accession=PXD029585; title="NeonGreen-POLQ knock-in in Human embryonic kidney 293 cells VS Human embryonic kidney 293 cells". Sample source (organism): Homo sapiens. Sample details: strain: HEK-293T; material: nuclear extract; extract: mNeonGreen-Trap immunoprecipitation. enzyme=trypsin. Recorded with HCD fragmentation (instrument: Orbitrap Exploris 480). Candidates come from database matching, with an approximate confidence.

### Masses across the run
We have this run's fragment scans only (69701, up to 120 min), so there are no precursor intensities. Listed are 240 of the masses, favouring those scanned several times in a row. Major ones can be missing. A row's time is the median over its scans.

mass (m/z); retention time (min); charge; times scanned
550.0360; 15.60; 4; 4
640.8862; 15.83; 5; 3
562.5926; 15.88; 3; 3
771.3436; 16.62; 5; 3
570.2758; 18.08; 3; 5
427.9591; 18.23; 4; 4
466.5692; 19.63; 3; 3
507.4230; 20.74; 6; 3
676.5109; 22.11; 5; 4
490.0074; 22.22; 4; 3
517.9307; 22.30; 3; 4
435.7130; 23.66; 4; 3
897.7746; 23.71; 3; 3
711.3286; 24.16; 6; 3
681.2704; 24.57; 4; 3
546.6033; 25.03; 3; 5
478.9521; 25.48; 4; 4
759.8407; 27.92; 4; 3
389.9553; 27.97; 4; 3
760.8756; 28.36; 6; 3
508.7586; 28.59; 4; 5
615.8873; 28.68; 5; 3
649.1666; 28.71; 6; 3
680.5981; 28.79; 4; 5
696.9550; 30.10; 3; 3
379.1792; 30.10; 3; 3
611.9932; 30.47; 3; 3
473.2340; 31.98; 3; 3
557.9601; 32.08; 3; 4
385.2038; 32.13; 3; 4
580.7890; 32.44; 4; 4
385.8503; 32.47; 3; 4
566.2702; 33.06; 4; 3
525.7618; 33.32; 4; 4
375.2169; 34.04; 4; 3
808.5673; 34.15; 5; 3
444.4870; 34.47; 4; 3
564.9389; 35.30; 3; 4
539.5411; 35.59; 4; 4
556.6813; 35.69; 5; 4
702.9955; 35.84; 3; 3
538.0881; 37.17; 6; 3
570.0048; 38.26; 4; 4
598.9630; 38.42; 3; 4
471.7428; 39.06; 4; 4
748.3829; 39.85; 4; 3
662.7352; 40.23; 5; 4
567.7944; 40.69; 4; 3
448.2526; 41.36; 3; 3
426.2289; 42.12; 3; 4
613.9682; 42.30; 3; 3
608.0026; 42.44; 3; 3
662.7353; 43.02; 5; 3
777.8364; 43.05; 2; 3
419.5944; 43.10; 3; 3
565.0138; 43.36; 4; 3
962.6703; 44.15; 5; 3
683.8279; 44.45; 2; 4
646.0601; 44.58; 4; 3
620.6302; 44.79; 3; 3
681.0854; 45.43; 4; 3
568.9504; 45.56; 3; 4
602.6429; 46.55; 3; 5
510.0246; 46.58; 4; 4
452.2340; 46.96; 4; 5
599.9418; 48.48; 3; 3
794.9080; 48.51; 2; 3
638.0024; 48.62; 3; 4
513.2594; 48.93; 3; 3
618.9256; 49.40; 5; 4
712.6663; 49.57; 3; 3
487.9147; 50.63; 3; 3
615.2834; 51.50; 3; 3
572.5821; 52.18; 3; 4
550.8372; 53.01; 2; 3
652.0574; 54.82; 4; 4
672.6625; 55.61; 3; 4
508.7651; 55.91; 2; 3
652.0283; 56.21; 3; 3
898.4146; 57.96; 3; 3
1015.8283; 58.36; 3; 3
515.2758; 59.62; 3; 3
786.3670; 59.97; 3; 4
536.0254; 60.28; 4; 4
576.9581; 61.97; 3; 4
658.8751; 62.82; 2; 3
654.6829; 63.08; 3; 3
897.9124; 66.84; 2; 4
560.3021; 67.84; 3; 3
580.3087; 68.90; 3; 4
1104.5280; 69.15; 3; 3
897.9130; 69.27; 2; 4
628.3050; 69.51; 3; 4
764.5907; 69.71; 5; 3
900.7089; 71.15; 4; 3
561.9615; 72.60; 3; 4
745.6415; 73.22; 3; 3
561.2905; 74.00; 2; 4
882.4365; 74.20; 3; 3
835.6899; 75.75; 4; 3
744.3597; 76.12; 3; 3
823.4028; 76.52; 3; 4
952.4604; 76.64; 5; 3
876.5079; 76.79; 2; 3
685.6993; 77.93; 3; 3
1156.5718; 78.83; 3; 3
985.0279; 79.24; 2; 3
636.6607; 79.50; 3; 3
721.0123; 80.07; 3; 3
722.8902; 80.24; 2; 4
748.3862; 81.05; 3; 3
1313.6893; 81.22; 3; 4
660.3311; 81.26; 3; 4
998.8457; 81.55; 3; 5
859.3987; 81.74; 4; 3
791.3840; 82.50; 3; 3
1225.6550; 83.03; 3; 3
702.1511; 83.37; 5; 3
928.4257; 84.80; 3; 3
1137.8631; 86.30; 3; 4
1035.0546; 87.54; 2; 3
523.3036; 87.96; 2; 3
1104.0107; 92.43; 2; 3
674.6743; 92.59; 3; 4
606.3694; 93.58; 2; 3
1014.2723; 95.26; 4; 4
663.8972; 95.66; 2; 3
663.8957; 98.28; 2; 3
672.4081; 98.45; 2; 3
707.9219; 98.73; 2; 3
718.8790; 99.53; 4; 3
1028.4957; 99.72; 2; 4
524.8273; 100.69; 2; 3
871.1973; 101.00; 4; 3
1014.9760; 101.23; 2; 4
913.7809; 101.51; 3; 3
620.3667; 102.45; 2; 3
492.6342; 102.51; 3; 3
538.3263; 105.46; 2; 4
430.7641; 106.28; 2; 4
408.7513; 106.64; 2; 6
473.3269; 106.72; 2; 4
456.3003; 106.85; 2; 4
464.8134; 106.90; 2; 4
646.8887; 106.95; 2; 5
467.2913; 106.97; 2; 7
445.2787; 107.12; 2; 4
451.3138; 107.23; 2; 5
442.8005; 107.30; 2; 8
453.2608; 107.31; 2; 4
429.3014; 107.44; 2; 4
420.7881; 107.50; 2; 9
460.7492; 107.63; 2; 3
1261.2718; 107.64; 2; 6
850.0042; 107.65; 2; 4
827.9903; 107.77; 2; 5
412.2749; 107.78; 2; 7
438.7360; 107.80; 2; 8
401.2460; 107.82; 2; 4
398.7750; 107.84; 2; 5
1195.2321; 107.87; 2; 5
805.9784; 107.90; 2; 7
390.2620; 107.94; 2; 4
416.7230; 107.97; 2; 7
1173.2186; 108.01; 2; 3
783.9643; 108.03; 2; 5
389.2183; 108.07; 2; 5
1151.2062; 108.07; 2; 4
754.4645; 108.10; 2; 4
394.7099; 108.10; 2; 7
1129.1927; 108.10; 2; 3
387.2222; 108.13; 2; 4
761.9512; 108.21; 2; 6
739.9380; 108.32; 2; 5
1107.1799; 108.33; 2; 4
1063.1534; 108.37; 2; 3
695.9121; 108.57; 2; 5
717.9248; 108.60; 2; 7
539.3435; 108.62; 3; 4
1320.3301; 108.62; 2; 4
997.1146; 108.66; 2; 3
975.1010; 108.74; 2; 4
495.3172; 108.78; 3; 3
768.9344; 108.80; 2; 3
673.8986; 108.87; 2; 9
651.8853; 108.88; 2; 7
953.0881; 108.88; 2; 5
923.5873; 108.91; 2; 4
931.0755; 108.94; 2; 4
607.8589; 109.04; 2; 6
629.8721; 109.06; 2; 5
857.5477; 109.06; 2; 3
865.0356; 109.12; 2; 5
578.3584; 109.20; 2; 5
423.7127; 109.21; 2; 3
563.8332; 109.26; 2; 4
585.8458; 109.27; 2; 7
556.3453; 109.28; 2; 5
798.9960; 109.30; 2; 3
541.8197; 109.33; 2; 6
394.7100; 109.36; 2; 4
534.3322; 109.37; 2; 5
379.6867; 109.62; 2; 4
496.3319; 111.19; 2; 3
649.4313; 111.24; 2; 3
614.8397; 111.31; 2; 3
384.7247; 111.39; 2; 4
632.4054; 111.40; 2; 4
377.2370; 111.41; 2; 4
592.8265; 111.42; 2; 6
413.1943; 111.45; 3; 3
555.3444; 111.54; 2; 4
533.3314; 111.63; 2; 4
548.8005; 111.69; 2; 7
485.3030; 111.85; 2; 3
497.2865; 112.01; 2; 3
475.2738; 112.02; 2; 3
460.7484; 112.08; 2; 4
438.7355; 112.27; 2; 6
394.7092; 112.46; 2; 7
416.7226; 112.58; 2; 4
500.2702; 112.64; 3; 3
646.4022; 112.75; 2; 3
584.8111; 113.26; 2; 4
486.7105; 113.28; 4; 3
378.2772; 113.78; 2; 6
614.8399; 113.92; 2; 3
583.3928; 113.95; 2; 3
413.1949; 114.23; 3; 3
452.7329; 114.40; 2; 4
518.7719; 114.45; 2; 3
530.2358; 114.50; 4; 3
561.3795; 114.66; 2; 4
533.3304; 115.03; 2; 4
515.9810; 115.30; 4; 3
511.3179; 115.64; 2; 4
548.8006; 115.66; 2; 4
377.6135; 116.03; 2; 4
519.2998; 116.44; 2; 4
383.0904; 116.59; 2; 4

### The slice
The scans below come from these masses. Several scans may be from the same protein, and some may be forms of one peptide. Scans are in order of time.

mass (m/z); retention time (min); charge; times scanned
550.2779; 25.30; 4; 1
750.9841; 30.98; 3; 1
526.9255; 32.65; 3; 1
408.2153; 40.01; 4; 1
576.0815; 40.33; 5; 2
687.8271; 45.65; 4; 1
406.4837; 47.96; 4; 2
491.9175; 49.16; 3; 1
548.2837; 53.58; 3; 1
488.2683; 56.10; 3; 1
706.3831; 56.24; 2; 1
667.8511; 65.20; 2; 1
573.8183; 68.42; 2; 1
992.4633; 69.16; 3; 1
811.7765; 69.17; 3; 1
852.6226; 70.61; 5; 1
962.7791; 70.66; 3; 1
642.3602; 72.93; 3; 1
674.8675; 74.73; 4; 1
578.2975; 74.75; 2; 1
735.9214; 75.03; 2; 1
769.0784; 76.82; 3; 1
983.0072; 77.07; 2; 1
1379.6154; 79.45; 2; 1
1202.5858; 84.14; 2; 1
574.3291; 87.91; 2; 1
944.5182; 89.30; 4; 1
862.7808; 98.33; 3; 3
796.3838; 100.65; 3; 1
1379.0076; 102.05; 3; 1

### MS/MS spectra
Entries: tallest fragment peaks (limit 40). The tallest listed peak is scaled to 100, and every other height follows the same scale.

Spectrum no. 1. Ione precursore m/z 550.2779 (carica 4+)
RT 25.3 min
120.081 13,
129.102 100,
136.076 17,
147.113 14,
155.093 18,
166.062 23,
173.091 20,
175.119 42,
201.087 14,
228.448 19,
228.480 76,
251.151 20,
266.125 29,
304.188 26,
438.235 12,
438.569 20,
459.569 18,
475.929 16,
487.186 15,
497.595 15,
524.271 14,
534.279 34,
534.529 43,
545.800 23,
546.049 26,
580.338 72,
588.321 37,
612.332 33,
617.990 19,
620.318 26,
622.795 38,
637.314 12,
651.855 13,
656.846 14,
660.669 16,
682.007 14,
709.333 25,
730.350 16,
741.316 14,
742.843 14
Proposed peptide: HQQLSDLHKQNM[+15.9949]DIYRR [0.90]
Fragment matches: 136.076 [immonium Y] | 175.119 [y1] | 266.125 [b2] | 304.188 [y4++] | 459.569 [y10+++] | 534.279 [parent-CH4SO++++] | 534.529 [parent-CH4SO++++ iso1] | 588.321 [y9-CH4SO++] | 620.318 [y9++] | 709.333 [b6]

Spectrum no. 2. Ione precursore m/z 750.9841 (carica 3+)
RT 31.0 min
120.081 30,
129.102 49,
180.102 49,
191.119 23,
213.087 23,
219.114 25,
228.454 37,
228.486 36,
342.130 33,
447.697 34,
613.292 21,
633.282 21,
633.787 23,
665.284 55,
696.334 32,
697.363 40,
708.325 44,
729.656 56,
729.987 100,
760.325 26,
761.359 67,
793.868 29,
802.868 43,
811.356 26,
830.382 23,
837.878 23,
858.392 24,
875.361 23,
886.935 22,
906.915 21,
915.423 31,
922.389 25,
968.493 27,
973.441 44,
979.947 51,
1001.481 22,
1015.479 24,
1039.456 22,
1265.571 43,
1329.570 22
Proposed peptide: LM[+15.9949]DHGQSHPEDIDM[+15.9949]YSTRS [0.60]
Fragment matches: 613.292 [y5] | 665.284 [y11++] | 696.334 [y6-CH4SO] | 729.656 [parent-CH4SO+++] | 729.987 [parent-CH4SO+++ iso1] | 760.325 [y6] | 811.356 [y7-CH4SO] | 858.392 [b8-CH4SO] | 875.361 [y7] | 922.389 [b8] | 1265.571 [y11-CH4SO] | 1329.570 [y11]

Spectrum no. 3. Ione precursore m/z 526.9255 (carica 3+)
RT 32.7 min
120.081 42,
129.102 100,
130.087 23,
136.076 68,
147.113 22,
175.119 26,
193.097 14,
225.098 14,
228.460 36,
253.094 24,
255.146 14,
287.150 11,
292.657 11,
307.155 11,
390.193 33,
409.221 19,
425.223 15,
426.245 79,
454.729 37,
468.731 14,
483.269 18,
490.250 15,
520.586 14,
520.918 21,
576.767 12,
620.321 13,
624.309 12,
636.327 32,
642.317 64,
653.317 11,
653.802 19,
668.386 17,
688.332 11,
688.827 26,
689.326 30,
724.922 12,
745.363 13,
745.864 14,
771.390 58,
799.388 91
Proposed peptide: FRQFGYHDTPGPR via the M+1 peak [0.99]
Fragment matches: 120.081 [immonium F] | 136.076 [immonium Y] | 175.119 [y1] | 225.098 [int HD-CO] | 253.094 [int HD] | 255.146 [y2-NH3] | 287.150 [b2-NH3] | 390.193 [y7++] | 409.221 [y4-NH3] | 426.245 [y4] | 468.731 [b7++] | 520.586 [parent-H2O+++] | 520.918 [parent-NH3+++] | 576.767 [b9++] | 624.309 [y6-H2O] | 636.327 [b5] | 642.317 [y6] | 653.802 [b11++] | 771.390 [a6] | 799.388 [b6]

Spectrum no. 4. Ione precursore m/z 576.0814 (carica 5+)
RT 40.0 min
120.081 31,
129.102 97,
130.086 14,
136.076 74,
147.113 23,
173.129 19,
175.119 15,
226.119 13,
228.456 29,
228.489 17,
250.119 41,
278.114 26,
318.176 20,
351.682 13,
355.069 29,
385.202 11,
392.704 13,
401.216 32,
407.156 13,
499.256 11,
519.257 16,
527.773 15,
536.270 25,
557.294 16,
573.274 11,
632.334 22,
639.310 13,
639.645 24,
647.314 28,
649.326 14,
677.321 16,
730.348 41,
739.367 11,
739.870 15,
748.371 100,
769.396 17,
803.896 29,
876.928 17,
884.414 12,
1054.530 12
Proposed peptide: KQFDAGTVNYEQPTKDGIDHSNIGNK [0.99]
Fragment matches: 120.081 [b2-H2O++] | 129.102 [y1-H2O] | 130.086 [y1-NH3] | 136.076 [immonium Y] | 147.113 [y1] | 226.119 [int QP] | 250.119 [int NY-CO] | 278.114 [int NY] | 318.176 [y3] | 385.202 [y7++] | 407.156 [int NYE] | 499.256 [y9++] | 519.257 [b4] | 527.773 [y10++] | 573.274 [b5-NH3] | 632.334 [y6] | 639.310 [y17+++] | 639.645 [y17+++ iso1] | 647.314 [b6] | 649.326 [y12++] | 677.321 [y18+++] | 730.348 [b7-H2O] | 739.367 [y14-H2O++] | 739.870 [y14-NH3++] | 748.371 [b7] | 769.396 [y7] | 803.896 [y15-NH3++] | 876.928 [y16++] | 884.414 [y8] | 1054.530 [y10]

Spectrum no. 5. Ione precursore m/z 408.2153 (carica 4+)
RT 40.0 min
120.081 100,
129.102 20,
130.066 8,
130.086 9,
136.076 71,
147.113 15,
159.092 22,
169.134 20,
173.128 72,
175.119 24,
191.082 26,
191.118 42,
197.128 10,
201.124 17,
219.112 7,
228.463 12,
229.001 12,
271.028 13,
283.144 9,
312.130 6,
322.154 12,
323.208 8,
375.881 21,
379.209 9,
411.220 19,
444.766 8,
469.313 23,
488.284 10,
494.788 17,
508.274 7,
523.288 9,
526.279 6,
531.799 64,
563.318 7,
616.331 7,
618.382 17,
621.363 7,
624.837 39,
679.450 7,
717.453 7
Proposed peptide: AFYWSSHLIGHRR [0.99]
Fragment matches: 120.081 [immonium F] | 136.076 [immonium Y] | 159.092 [immonium W] | 175.119 [y1] | 191.118 [a2] | 219.112 [b2] | 312.130 [int SSH] | 444.766 [y7++] | 488.284 [y8++] | 508.274 [y4-NH3] | 523.288 [y9-NH3++] | 531.799 [y9++] | 616.331 [y10-NH3++] | 621.363 [y5-NH3] | 624.837 [y10++]

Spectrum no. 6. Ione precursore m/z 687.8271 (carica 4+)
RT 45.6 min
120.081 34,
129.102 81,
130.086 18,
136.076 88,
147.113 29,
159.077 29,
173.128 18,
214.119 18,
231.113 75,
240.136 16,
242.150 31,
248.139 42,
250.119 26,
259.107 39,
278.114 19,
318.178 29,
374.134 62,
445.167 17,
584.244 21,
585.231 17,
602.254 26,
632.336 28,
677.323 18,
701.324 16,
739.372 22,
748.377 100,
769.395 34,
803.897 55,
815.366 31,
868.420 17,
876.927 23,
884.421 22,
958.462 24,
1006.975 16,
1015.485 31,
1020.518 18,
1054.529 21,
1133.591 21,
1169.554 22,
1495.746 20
Relative to scan 4, this peptide measures about 128.09 Da lighter. The peaks in common include that scan's y1, y3, y6, y7, y8, y10, y16++ and y18+++.
Proposed peptide: QFDAGTVNYEQPTKDGIDHSNIGNK [0.90]
Fragment matches: 120.081 [immonium F] | 129.102 [y1-H2O] | 130.086 [y1-NH3] | 136.076 [immonium Y] | 147.113 [y1] | 159.077 [int GT] | 214.119 [int VN] | 248.139 [a2] | 250.119 [int NY-CO] | 259.107 [b2-NH3] | 278.114 [int NY] | 318.178 [y3] | 374.134 [b3-NH3] | 445.167 [b4-NH3] | 602.254 [b6-H2O] | 632.336 [y6] | 677.323 [y18+++] | 701.324 [b7-H2O] | 739.372 [y14-H2O++] | 748.377 [y14++] | 769.395 [y7] | 803.897 [y15-NH3++] | 815.366 [b8-H2O] | 868.420 [y16-NH3++] | 876.927 [y16++] | 884.421 [y8] | 958.462 [y17++] | 1006.975 [y18-NH3++] | 1015.485 [y18++] | 1054.529 [y10] | 1169.554 [y11] | 1495.746 [y14]

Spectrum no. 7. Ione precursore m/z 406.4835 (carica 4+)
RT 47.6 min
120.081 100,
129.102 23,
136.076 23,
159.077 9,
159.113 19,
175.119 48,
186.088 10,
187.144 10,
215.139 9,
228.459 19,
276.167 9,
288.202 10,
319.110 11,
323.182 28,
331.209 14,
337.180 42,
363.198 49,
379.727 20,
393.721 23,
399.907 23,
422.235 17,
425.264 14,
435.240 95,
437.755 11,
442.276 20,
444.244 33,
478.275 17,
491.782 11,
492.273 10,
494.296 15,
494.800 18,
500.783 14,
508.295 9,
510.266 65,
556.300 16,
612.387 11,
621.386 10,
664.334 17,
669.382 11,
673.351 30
Proposed peptide: HRLEHLTLIFSTR [0.99]
Fragment matches: 120.081 [immonium F] | 175.119 [y1] | 187.144 [int LT-CO] | 215.139 [int LT] | 276.167 [y2] | 337.180 [b5++] | 363.198 [y3] | 393.721 [b6++] | 435.240 [b7-H2O++] | 444.244 [b7++] | 491.782 [b8-H2O++] | 492.273 [b8-NH3++] | 500.783 [b8++] | 510.266 [y4] | 673.351 [b5]

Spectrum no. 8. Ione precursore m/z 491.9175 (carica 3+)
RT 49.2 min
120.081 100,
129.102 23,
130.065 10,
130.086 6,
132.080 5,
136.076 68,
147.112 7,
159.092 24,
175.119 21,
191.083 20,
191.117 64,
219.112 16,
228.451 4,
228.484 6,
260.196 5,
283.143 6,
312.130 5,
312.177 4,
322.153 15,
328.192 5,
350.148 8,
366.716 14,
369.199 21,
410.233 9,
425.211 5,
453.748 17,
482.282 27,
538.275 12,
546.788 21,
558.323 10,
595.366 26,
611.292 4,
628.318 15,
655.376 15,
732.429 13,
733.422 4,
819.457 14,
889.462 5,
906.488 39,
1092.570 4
Against scan 5, this peptide measures about 156.10 Da lighter. The peaks in common include scan 5's b2 and y1. Shifted by that mass, divided by the ion's charge: scan 5's y7++ to 366.716 (y6++ here), y8++ to 410.233 (y7++ here), y9++ to 453.748 (y8++ here), y10++ to 546.788 (y9++ here).
Proposed peptide: AFYWSSHLIGHR [0.99]
Fragment matches: 120.081 [immonium F] | 136.076 [immonium Y] | 159.092 [immonium W] | 175.119 [y1] | 191.117 [a2] | 219.112 [b2] | 312.130 [int SSH] | 312.177 [y2] | 322.153 [int YW-CO] | 350.148 [int YW] | 366.716 [y6++] | 369.199 [y3] | 410.233 [y7++] | 425.211 [int SSHL] | 453.748 [y8++] | 482.282 [y4] | 538.275 [y9-NH3++] | 546.788 [y9++] | 595.366 [y5] | 628.318 [y10++] | 732.429 [y6] | 819.457 [y7] | 889.462 [y8-NH3] | 906.488 [y8] | 1092.570 [y9]

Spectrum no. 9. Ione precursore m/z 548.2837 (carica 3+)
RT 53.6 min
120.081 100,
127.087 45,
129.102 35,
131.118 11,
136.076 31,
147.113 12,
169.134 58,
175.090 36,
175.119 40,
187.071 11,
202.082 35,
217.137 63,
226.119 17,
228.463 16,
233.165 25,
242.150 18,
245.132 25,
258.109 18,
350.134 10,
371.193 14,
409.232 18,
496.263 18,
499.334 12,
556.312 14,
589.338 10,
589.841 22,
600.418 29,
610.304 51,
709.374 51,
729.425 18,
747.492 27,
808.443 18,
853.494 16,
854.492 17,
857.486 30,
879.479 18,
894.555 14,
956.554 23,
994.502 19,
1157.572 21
Proposed peptide: LMLQYDAVVNSPHR [0.99]
Fragment matches: 136.076 [immonium Y] | 175.119 [y1] | 217.137 [a2] | 245.132 [b2] | 350.134 [int YDA] | 409.232 [y3] | 496.263 [y4] | 610.304 [y5] | 709.374 [y6] | 808.443 [y7] | 879.479 [y8] | 994.502 [y9] | 1157.572 [y10]

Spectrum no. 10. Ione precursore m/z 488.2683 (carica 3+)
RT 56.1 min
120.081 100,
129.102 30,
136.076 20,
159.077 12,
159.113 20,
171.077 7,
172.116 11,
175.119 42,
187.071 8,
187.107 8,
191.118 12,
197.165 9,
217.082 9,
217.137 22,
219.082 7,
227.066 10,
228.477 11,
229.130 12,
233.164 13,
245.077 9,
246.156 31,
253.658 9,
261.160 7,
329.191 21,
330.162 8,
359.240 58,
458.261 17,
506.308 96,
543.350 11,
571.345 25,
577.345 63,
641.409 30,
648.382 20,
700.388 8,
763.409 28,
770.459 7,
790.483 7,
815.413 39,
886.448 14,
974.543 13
Proposed peptide: KISEIEDAAFLAR [0.99]
Fragment matches: 120.081 [immonium F] | 159.077 [int DA-CO] | 175.119 [y1] | 187.071 [int DA] | 217.082 [int SE] | 227.066 [int ED-H2O] | 229.130 [y2-NH3] | 233.164 [int FL-CO] | 245.077 [int ED] | 246.156 [y2] | 253.658 [y4++] | 261.160 [int FL] | 359.240 [y3] | 458.261 [b4] | 506.308 [y4] | 543.350 [a5] | 571.345 [b5] | 577.345 [y5] | 648.382 [y6] | 700.388 [b6] | 763.409 [y7] | 815.413 [b7] | 886.448 [b8]

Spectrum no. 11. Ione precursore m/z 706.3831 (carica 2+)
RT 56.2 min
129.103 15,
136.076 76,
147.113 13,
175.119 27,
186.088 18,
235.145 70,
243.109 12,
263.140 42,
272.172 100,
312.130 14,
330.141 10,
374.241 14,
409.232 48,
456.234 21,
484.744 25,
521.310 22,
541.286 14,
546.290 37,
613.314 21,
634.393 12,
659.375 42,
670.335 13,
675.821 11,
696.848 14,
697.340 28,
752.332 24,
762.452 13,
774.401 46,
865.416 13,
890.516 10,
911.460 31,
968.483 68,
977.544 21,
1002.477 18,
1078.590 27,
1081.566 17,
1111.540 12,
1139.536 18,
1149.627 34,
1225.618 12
Proposed peptide: VYATSQQIFGAVK [0.99]
Fragment matches: 129.103 [y1-H2O] | 136.076 [immonium Y] | 147.113 [y1] | 235.145 [a2] | 263.140 [b2] | 374.241 [y4] | 521.310 [y5] | 634.393 [y6] | 762.452 [y7] | 890.516 [y8] | 977.544 [y9] | 1078.590 [y10] | 1149.627 [y11]

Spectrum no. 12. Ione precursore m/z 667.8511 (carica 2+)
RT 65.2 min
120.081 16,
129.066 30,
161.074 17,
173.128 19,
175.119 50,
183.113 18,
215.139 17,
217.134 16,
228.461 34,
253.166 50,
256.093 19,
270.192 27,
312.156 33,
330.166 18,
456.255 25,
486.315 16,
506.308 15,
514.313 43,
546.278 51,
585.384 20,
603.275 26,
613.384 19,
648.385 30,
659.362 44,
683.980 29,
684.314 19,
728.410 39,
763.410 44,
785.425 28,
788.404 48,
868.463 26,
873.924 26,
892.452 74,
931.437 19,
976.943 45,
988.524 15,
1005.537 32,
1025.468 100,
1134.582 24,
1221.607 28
Against scan 10, the neutral mass is about 128.10 Da lighter. Shared peaks include that scan's y1, y4, y6 and y7. Shifted by that mass: scan 10's b4 to 330.166 (b3 here).
Proposed peptide: ISEIEDAAFLAR [0.99]
Fragment matches: 120.081 [immonium F] | 173.128 [a2] | 175.119 [y1] | 183.113 [b2-H2O] | 312.156 [b3-H2O] | 330.166 [b3] | 506.308 [y4] | 648.385 [y6] | 763.410 [y7] | 892.452 [y8] | 1005.537 [y9] | 1134.582 [y10] | 1221.607 [y11]
Probable co-eluting peptide: LRPFVDGTAGASDPPCVRGM[+15.9949]DSCSLEIANWR [z=5] - 270.192 [b2] | 514.313 [b4] | 546.278 [y4] | 613.384 [b5] | 659.362 [y5] | 728.410 [b6] | 788.404 [y6] | 988.524 [y8]

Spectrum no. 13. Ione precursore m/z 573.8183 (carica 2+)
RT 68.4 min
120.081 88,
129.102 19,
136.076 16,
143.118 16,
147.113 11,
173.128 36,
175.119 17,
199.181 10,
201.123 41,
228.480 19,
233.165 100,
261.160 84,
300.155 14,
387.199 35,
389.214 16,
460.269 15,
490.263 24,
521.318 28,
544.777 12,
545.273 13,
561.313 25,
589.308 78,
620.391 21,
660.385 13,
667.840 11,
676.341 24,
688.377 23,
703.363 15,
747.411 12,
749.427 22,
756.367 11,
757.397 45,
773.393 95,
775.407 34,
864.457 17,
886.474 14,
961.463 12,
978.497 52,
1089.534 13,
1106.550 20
Proposed peptide: LFIPWTNQK [0.99]
Fragment matches: 120.081 [immonium F] | 129.102 [y1-H2O] | 147.113 [y1] | 233.165 [a2] | 261.160 [b2] | 387.199 [y6++] | 389.214 [y3] | 490.263 [y4] | 676.341 [y5] | 756.367 [y6-NH3] | 773.393 [y6] | 886.474 [y7]

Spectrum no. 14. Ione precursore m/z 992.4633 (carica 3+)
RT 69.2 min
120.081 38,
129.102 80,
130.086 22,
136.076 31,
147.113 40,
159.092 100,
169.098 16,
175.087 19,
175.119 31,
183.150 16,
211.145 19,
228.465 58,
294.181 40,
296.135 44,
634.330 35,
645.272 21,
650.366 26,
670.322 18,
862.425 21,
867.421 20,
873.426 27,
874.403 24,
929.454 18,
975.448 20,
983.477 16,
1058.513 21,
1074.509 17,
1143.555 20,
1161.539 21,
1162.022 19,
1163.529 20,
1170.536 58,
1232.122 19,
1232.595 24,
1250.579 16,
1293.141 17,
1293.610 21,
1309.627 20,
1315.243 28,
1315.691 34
Proposed peptide: unassigned

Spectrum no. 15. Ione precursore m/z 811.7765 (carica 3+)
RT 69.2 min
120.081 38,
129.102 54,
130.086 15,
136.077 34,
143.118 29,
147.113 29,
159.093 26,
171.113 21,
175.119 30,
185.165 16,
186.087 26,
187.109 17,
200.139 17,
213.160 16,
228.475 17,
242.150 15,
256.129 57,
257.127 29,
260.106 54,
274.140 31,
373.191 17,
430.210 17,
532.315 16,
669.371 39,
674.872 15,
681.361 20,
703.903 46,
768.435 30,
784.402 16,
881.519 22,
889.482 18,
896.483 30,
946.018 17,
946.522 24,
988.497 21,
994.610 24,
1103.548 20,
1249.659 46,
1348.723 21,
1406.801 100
Proposed peptide: GIMQLVGQAEPESVLLVHGEAKK [0.99]
Fragment matches: 129.102 [y1-H2O] | 130.086 [y1-NH3] | 143.118 [a2] | 147.113 [y1] | 171.113 [b2] | 257.127 [int GQA] | 373.191 [int IMQ] | 430.210 [b4] | 532.315 [y5] | 669.371 [y6] | 703.903 [y13++] | 768.435 [y7] | 881.519 [y8] | 896.483 [y17++] | 946.018 [y18++] | 946.522 [y18++ iso1] | 994.610 [y9] | 1406.801 [y13]

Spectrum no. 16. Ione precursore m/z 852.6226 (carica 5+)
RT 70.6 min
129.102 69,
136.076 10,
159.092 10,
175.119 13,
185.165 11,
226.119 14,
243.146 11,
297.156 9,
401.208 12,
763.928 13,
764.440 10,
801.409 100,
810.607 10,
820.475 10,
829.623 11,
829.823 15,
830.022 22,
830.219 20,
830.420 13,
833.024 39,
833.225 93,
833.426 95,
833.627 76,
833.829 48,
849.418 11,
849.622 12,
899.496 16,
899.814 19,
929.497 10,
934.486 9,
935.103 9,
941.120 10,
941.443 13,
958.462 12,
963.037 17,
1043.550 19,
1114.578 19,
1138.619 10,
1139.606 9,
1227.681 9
Proposed peptide: LSTQHEES[+79.9663]ADEQKGSEAEGLKGDIISVIIANKPEASLER [0.25]; LS[+79.9663]TQHEESADEQKGSEAEGLKGDIISVIIANKPEASLER [0.25]; LSTQHEESADEQKGS[+79.9663]EAEGLKGDIISVIIANKPEASLER [0.20]; LST[+79.9663]QHEESADEQKGSEAEGLKGDIISVIIANKPEASLER [0.10]
Fragment matches (first sequence): 175.119 [y1] | 401.208 [y7++] | 763.928 [y14++] | 801.409 [y7] | 820.475 [y15++] | 833.024 [parent-H3PO4^5] | 833.225 [parent-H3PO4^5 iso1] | 833.426 [parent-H3PO4^5 iso2] | 833.627 [parent-H3PO4^5 iso3] | 899.496 [y26+++] | 929.497 [y8] | 963.037 [y18++] | 1043.550 [y9] | 1114.578 [y10] | 1227.681 [y11]

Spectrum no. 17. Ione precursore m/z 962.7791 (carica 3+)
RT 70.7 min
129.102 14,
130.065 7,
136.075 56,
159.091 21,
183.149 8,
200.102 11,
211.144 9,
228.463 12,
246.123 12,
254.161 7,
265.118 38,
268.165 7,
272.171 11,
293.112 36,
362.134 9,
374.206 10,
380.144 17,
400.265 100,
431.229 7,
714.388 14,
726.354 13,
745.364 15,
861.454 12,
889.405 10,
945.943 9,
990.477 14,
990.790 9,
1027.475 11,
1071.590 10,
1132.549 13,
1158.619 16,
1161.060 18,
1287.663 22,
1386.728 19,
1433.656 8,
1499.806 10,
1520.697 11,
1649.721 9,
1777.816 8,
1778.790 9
Proposed peptide: YESWGPLYIQESGEEQEFAQDPRK [0.99]
Fragment matches: 129.102 [y1-H2O] | 136.075 [immonium Y] | 159.091 [immonium W] | 183.149 [int PL-CO] | 200.102 [int AQ] | 211.144 [int PL] | 254.161 [int PR] | 265.118 [a2] | 268.165 [int GPL] | 293.112 [b2] | 362.134 [b3-H2O] | 374.206 [int PLY] | 380.144 [b3] | 400.265 [y3] | 431.229 [y7++] | 714.388 [y6] | 861.454 [y7] | 889.405 [y15++] | 945.943 [y16++] | 1027.475 [y17++] | 1132.549 [y19++] | 1161.060 [y20++] | 1433.656 [y12] | 1520.697 [y13] | 1649.721 [y14] | 1777.816 [y15]

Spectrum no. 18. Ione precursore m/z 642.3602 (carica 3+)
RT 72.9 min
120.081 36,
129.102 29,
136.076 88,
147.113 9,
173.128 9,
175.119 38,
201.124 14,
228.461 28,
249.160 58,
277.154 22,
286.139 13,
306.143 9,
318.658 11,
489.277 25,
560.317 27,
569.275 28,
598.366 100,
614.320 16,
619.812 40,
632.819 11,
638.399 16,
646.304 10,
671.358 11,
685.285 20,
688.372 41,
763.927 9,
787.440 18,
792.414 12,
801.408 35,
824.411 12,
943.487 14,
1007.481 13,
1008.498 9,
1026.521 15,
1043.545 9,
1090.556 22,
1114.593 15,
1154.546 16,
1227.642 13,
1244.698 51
Proposed peptide: GDIISVIIANKPEASLER [0.90]
Fragment matches: 175.119 [y1] | 286.139 [b3] | 763.927 [y14++] | 801.408 [y7] | 1026.521 [y9-NH3] | 1043.545 [y9] | 1114.593 [y10]

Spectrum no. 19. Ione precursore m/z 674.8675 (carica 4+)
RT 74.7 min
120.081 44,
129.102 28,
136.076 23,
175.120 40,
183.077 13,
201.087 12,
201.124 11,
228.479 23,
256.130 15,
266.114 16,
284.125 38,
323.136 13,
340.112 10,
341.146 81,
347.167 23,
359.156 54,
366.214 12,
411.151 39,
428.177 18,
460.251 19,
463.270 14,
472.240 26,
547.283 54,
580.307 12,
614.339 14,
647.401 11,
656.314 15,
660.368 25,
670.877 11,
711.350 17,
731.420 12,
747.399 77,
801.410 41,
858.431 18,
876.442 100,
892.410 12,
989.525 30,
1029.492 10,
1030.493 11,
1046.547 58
Proposed peptide: GSEAEGLKGDIISVIIANKPEASLER [0.60]
Fragment matches: 175.120 [y1] | 614.339 [y11++] | 670.877 [y12++] | 801.410 [y7]

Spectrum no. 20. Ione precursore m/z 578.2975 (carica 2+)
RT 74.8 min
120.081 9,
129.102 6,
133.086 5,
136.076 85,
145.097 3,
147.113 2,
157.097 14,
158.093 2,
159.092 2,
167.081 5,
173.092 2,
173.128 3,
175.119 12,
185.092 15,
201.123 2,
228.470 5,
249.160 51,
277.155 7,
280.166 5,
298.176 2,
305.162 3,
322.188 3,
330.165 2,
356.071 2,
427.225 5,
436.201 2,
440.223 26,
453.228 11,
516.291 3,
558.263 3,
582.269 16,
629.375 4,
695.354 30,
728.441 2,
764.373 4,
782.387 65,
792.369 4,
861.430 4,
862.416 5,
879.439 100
Proposed peptide: YLPSLEMFR [0.99]
Fragment matches: 120.081 [immonium F] | 136.076 [immonium Y] | 157.097 [int PS-CO] | 158.093 [y1-NH3] | 167.081 [int PS-H2O] | 173.128 [int SL-CO] | 175.119 [y1] | 185.092 [int PS] | 201.123 [int SL] | 249.160 [a2] | 277.155 [b2] | 280.166 [int LPS-H2O] | 298.176 [int LPS] | 305.162 [y2-NH3] | 322.188 [y2] | 330.165 [int SLE] | 436.201 [y3-NH3] | 440.223 [y7++] | 453.228 [y3] | 558.263 [int PSLEM] | 582.269 [y4] | 695.354 [y5] | 764.373 [y6-H2O] | 782.387 [y6] | 861.430 [y7-H2O] | 862.416 [y7-NH3] | 879.439 [y7]

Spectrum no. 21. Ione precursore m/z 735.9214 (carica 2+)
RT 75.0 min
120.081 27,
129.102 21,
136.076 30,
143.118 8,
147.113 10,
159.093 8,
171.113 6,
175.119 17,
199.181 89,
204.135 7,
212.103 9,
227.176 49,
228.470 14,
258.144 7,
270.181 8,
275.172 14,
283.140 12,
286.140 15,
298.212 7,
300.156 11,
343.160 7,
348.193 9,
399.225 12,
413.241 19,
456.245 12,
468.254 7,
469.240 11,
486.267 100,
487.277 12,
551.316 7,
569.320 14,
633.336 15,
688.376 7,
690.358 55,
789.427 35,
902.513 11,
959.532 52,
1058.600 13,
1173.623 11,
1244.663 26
Proposed peptide: LIADVGLVGFPNAGK [0.99]
Fragment matches: 120.081 [immonium F] | 129.102 [y1-H2O] | 143.118 [int GL-CO] | 147.113 [y1] | 171.113 [int GL] | 199.181 [a2] | 204.135 [y2] | 212.103 [int PN] | 227.176 [b2] | 258.144 [y3-NH3] | 270.181 [int VGL] | 275.172 [y3] | 283.140 [int PNA] | 286.140 [int ADV] | 298.212 [b3] | 300.156 [int IAD] | 343.160 [int ADVG] | 399.225 [int IADV] | 413.241 [b4] | 469.240 [y5-NH3] | 486.267 [y5] | 551.316 [b6-H2O] | 633.336 [y6] | 690.358 [y7] | 789.427 [y8] | 902.513 [y9] | 959.532 [y10] | 1058.600 [y11] | 1173.623 [y12] | 1244.663 [y13]

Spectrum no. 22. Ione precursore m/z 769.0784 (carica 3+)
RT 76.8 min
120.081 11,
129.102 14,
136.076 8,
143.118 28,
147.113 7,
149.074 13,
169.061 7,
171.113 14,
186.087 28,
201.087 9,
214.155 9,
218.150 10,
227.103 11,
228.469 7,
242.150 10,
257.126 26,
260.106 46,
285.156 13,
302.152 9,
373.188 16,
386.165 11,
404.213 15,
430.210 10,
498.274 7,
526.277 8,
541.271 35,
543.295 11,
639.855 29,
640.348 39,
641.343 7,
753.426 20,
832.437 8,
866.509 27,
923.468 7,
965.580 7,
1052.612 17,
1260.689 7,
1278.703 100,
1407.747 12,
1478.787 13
Relative to scan 15, this peptide measures about 128.09 Da lighter. Shared peaks include scan 15's b2, b4 and y1. Moved by the same mass: scan 15's y5 to 404.213 (y4 here), y6 to 541.271 (y5 here), y8 to 753.426 (y7 here), y9 to 866.509 (y8 here), y13 to 1278.703 (y12 here).
Proposed peptide: GIMQLVGQAEPESVLLVHGEAK [0.99]
Fragment matches: 129.102 [y1-H2O] | 143.118 [a2] | 147.113 [y1] | 171.113 [b2] | 186.087 [int GQ] | 201.087 [int AE] | 214.155 [int QL-CO] | 218.150 [y2] | 227.103 [int EP] | 242.150 [int QL] | 257.126 [int GQA] | 260.106 [int MQ] | 285.156 [int VGQ] | 302.152 [b3] | 373.188 [int IMQ] | 386.165 [int GQAE] | 404.213 [y4] | 430.210 [b4] | 541.271 [y5] | 543.295 [b5] | 639.855 [y12++] | 753.426 [y7] | 832.437 [y16++] | 866.509 [y8] | 965.580 [y9] | 1052.612 [y10] | 1260.689 [y12-H2O] | 1278.703 [y12] | 1407.747 [y13] | 1478.787 [y14]

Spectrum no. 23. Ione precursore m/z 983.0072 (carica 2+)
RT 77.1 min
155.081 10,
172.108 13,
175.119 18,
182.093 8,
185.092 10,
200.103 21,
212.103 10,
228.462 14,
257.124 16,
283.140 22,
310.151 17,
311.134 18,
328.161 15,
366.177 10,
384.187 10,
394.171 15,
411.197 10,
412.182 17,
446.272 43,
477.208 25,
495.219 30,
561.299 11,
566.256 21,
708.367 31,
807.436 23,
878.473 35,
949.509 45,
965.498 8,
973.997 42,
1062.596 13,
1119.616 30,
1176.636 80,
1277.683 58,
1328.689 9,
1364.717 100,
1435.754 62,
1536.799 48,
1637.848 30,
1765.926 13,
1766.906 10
Proposed peptide: QAGATTASTGGLAAVFDTVAR [0.99]
Fragment matches: 172.108 [a2] | 175.119 [y1] | 182.093 [b2-H2O] | 200.103 [b2] | 257.124 [b3] | 310.151 [b4-H2O] | 311.134 [b4-NH3] | 328.161 [b4] | 411.197 [b5-H2O] | 412.182 [b5-NH3] | 446.272 [y4] | 561.299 [y5] | 708.367 [y6] | 807.436 [y7] | 878.473 [y8] | 949.509 [y9] | 973.997 [parent-H2O++] | 1062.596 [y10] | 1119.616 [y11] | 1176.636 [y12] | 1277.683 [y13] | 1364.717 [y14] | 1435.754 [y15] | 1536.799 [y16] | 1637.848 [y17]

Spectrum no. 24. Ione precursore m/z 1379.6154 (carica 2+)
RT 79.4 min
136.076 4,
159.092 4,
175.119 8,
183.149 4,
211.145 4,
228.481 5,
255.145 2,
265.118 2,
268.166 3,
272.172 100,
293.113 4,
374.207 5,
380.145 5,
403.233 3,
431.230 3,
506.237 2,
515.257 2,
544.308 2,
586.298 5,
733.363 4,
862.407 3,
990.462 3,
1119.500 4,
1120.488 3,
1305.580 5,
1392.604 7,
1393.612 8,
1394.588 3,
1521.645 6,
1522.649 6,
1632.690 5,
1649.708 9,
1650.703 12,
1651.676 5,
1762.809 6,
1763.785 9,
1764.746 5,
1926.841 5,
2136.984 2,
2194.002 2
Against scan 17, the neutral mass is about 128.10 Da lighter. Shared peaks include scan 17's b2 and b3. Moved by the same mass: scan 17's y3 to 272.172 (y2 here), y6 to 586.298 (y5 here), y7 to 733.363 (y6 here), y12 to 1305.580 (y11 here), y13 to 1392.604 (y12 here).
Proposed peptide: YESWGPLYIQESGEEQEFAQDPR [0.99]
Fragment matches: 136.076 [immonium Y] | 159.092 [immonium W] | 175.119 [y1] | 183.149 [int PL-CO] | 211.145 [int PL] | 255.145 [y2-NH3] | 265.118 [a2] | 268.166 [int GPL] | 272.172 [y2] | 293.113 [b2] | 374.207 [int PLY] | 380.145 [b3] | 431.230 [int GPLY] | 515.257 [y4] | 586.298 [y5] | 733.363 [y6] | 862.407 [y7] | 990.462 [y8] | 1119.500 [y9] | 1305.580 [y11] | 1392.604 [y12] | 1393.612 [y12 iso1] | 1521.645 [y13] | 1522.649 [y13 iso1] | 1632.690 [y14-NH3] | 1649.708 [y14] | 1650.703 [y14 iso1] | 1762.809 [y15]

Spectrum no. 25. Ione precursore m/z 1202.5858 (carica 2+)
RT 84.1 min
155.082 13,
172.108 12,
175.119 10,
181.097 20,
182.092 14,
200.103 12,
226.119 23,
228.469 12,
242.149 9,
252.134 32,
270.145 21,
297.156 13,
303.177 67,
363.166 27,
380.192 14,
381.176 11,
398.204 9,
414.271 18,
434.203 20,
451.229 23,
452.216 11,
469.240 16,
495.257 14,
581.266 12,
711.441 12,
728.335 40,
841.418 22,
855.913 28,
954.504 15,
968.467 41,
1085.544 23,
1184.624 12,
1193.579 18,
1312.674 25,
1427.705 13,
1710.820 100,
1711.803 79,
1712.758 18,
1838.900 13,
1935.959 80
Proposed peptide: QAPTAPGAPGEDQVMLIFYDQR [0.99]
Fragment matches: 155.082 [int PG] | 172.108 [a2] | 175.119 [y1] | 182.092 [b2-H2O] | 200.103 [b2] | 226.119 [int APG] | 252.134 [int APT-H2O] | 270.145 [int APT] | 297.156 [b3] | 303.177 [y2] | 380.192 [b4-H2O] | 381.176 [b4-NH3] | 398.204 [b4] | 451.229 [b5-H2O] | 452.216 [b5-NH3] | 469.240 [b5] | 495.257 [int PTAPGA] | 581.266 [y4] | 728.335 [y5] | 841.418 [y6] | 855.913 [y14++] | 954.504 [y7] | 968.467 [y17++] | 1085.544 [y8] | 1184.624 [y9] | 1193.579 [parent-H2O++] | 1312.674 [y10] | 1427.705 [y11] | 1710.820 [y14]

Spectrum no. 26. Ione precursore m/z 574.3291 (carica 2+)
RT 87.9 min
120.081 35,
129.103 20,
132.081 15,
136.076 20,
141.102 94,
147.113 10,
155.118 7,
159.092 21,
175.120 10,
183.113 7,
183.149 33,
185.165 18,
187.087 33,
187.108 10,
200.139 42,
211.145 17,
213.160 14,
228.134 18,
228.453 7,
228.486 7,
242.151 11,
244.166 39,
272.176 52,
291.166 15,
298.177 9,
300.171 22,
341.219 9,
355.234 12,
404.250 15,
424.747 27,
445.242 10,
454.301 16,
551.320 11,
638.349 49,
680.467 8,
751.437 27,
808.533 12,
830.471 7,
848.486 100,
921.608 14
Proposed peptide: LWPLSFLGSK [0.99]
Fragment matches: 120.081 [immonium F] | 129.103 [y1-H2O] | 147.113 [y1] | 159.092 [immonium W] | 183.149 [int PL-CO] | 211.145 [int PL] | 272.176 [a2] | 291.166 [y3] | 298.177 [int PLS] | 300.171 [b2] | 404.250 [y4] | 424.747 [y8++] | 445.242 [int PLSF] | 551.320 [y5] | 638.349 [y6] | 751.437 [y7] | 830.471 [y8-H2O] | 848.486 [y8]
Probable co-eluting peptide: NLLQLLPIPK [z=2] - 228.134 [b2] | 244.166 [y2] | 341.219 [b3] | 454.301 [y4] | 680.467 [y6] | 808.533 [y7] | 921.608 [y8]

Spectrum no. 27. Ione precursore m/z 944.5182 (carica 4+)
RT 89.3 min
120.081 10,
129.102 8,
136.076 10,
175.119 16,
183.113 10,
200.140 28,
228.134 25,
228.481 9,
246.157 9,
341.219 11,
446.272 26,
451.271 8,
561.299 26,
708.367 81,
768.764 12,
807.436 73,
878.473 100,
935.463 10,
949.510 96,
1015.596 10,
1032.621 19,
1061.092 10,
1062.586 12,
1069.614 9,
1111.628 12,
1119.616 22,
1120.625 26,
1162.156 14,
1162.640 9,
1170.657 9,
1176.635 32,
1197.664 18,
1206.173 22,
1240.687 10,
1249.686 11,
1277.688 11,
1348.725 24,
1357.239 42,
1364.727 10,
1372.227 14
Compared with scan 23, this peptide measures about 1810.04 Da heavier. The peaks in common include that scan's y7, y8, y9, y10, y11, y12, y13 and y14.
Proposed peptide: QVLLSQLHLPTVLPDRQAGATTASTGGLAAVFDTVAR [0.99]
Fragment matches: 120.081 [immonium F] | 175.119 [y1] | 200.140 [a2] | 228.134 [b2] | 246.157 [y2] | 341.219 [b3] | 446.272 [y4] | 451.271 [b8-H2O++] | 561.299 [y5] | 708.367 [y6] | 807.436 [y7] | 878.473 [y8] | 949.510 [y9] | 1015.596 [b9-NH3] | 1032.621 [b9] | 1061.092 [b20-NH3++] | 1062.586 [y10] | 1069.614 [b20++] | 1111.628 [b21-NH3++] | 1119.616 [y11] | 1120.625 [y11 iso1] | 1170.657 [b22++] | 1176.635 [y12] | 1197.664 [b23-NH3++] | 1206.173 [b23++] | 1240.687 [b24-H2O++] | 1249.686 [b24++] | 1277.688 [y13] | 1348.725 [b27-NH3++] | 1357.239 [b27++] | 1364.727 [y14] | 1372.227 [y28++]

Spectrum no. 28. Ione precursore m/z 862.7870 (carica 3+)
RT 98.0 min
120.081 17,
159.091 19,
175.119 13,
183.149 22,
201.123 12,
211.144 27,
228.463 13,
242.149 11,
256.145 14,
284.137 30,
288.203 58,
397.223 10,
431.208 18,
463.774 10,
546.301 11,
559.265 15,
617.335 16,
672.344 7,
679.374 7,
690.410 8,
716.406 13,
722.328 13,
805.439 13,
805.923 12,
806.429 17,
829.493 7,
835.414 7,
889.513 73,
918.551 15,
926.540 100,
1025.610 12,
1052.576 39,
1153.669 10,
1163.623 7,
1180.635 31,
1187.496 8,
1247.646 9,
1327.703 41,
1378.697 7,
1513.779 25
Proposed peptide: no peptide assigned
Part of the spectrum fits: IPWFQYPIIYDIR [z=2] - 175.119 [y1] | 211.144 [b2] | 288.203 [y2] | 397.223 [b3] | 679.374 [y5] | 835.414 [b6] | 889.513 [y7] | 1052.576 [y8] | 1180.635 [y9] | 1327.703 [y10] | 1513.779 [y11]

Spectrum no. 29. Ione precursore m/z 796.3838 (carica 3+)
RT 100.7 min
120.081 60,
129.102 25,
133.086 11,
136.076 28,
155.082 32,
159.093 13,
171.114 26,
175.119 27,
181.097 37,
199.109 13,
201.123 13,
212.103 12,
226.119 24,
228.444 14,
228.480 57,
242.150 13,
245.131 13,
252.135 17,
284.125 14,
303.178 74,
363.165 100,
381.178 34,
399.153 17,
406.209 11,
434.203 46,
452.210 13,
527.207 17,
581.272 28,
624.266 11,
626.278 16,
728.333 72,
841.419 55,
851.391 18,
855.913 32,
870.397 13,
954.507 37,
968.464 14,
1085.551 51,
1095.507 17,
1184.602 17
Relative to scan 25, this peptide measures about 17.03 Da lighter. The peaks in common include that scan's y4, y5, y6, y7, y8, y9, y14++ and y17++. Shifted by that mass: that scan's b4 to 381.178, b5 to 452.210.
Proposed peptide: [-17.0265]-QAPTAPGAPGEDQVMLIFYDQR [0.99]
Fragment matches: 120.081 [immonium F] | 136.076 [immonium Y] | 155.082 [a2] | 171.114 [int PT-CO] | 175.119 [y1] | 181.097 [int PT-H2O] | 199.109 [int PT] | 226.119 [int APG] | 245.131 [int ML] | 252.135 [a3] | 284.125 [int PGE] | 303.178 [y2] | 363.165 [b4-H2O] | 381.178 [b4] | 399.153 [int PGED] | 434.203 [b5-H2O] | 452.210 [b5] | 527.207 [int PGEDQ] | 581.272 [y4] | 626.278 [int PGEDQV] | 728.333 [y5] | 841.419 [y6] | 855.913 [y14++] | 954.507 [y7] | 968.464 [y17++] | 1085.551 [y8] | 1184.602 [y9]

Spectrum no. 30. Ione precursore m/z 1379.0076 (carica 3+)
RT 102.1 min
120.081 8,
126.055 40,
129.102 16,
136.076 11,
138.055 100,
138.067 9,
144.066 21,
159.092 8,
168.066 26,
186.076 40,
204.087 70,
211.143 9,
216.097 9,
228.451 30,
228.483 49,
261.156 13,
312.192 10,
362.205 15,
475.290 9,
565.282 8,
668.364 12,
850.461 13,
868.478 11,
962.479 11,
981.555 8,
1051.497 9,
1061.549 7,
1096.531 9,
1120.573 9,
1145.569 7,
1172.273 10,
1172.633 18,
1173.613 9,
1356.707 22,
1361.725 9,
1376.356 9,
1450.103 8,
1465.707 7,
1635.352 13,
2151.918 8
Proposed peptide: no confident match

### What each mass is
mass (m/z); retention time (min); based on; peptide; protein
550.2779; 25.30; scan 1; HQQLSDLHKQNM[+15.9949]DIYRR; RBM5
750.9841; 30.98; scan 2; LM[+15.9949]DHGQSHPEDIDM[+15.9949]YSTRS (uncertain); APOOL, if the peptide is right
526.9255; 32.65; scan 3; FRQFGYHDTPGPR via the M+1 peak; ZSCAN21
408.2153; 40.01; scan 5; AFYWSSHLIGHRR; ZNF852
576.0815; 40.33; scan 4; KQFDAGTVNYEQPTKDGIDHSNIGNK; RBM5
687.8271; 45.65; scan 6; QFDAGTVNYEQPTKDGIDHSNIGNK; RBM5
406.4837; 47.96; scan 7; HRLEHLTLIFSTR; PIGQ (or a close relative)
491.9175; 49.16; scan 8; AFYWSSHLIGHR; ZNF852
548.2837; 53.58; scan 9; LMLQYDAVVNSPHR; SLC25A32
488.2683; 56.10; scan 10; KISEIEDAAFLAR; ERLIN2
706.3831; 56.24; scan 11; VYATSQQIFGAVK; APOOL
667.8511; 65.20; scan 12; ISEIEDAAFLAR; ERLIN2 (or a close relative)
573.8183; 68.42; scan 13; LFIPWTNQK; INTS11
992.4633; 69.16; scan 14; unknown; -
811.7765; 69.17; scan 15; GIMQLVGQAEPESVLLVHGEAKK; INTS11
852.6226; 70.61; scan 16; LSTQHEES[+79.9663]ADEQKGSEAEGLKGDIISVIIANKPEASLER (only a guess); ZSCAN21, if the peptide is right
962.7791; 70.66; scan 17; YESWGPLYIQESGEEQEFAQDPRK; ZSCAN21
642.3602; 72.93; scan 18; GDIISVIIANKPEASLER; ZSCAN21
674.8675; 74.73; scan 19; GSEAEGLKGDIISVIIANKPEASLER (uncertain); ZSCAN21, if the peptide is right
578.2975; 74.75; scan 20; YLPSLEMFR; ZSCAN21
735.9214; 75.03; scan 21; LIADVGLVGFPNAGK; GTPBP10
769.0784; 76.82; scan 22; GIMQLVGQAEPESVLLVHGEAK; INTS11
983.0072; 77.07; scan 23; QAGATTASTGGLAAVFDTVAR; PIGQ (or a close relative)
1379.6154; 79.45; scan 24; YESWGPLYIQESGEEQEFAQDPR; ZSCAN21
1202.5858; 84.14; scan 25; QAPTAPGAPGEDQVMLIFYDQR; PIGQ (or a close relative)
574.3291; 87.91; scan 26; LWPLSFLGSK; PIGQ (or a close relative)
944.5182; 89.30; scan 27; QVLLSQLHLPTVLPDRQAGATTASTGGLAAVFDTVAR; PIGQ (or a close relative)
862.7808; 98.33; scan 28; unknown; -
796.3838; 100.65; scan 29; [-17.0265]-QAPTAPGAPGEDQVMLIFYDQR; PIGQ (or a close relative)
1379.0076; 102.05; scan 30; unknown; -

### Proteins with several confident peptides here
- Scans 1, 4 and 6: 3 peptides of RNA-binding protein 5 (RBM5, P52756). These scans cover residues 665-681 and 724-749 of its 815 residues.
- Scans 3, 17, 18, 20 and 24: 5 peptides of Zinc finger and SCAN domain-containing protein 21 (ZSCAN21, Q9Y5A6). These scans cover residues 37-45, 48-60, 172-195 and 222-239 of its 473 residues. Scans 16 and 19 may belong here too.
- Scans 5 and 8: 2 peptides of Zinc finger protein 852 (ZNF852, Q6ZMS4). These scans cover residues 167-179 of its 543 residues.
- Scans 7, 23, 25, 26, 27 and 29: 5 peptides of Isoform 2 of Phosphatidylinositol N-acetylglucosaminyltransferase subunit Q (PIGQ, Q9BRB3-2). These scans cover residues 113-171, 234-243 and 252-264 of its 581 residues. Each could also come from a close relative.
- Scans 10 and 12: 2 peptides of Erlin-2 (ERLIN2, O94905). These scans cover residues 241-253 of its 339 residues. 1 of the peptides could also come from a close relative.
- Scans 13, 15 and 22: 3 peptides of Integrator complex subunit 11 (INTS11, Q5TA45). These scans cover residues 281-289 and 397-419 of its 600 residues.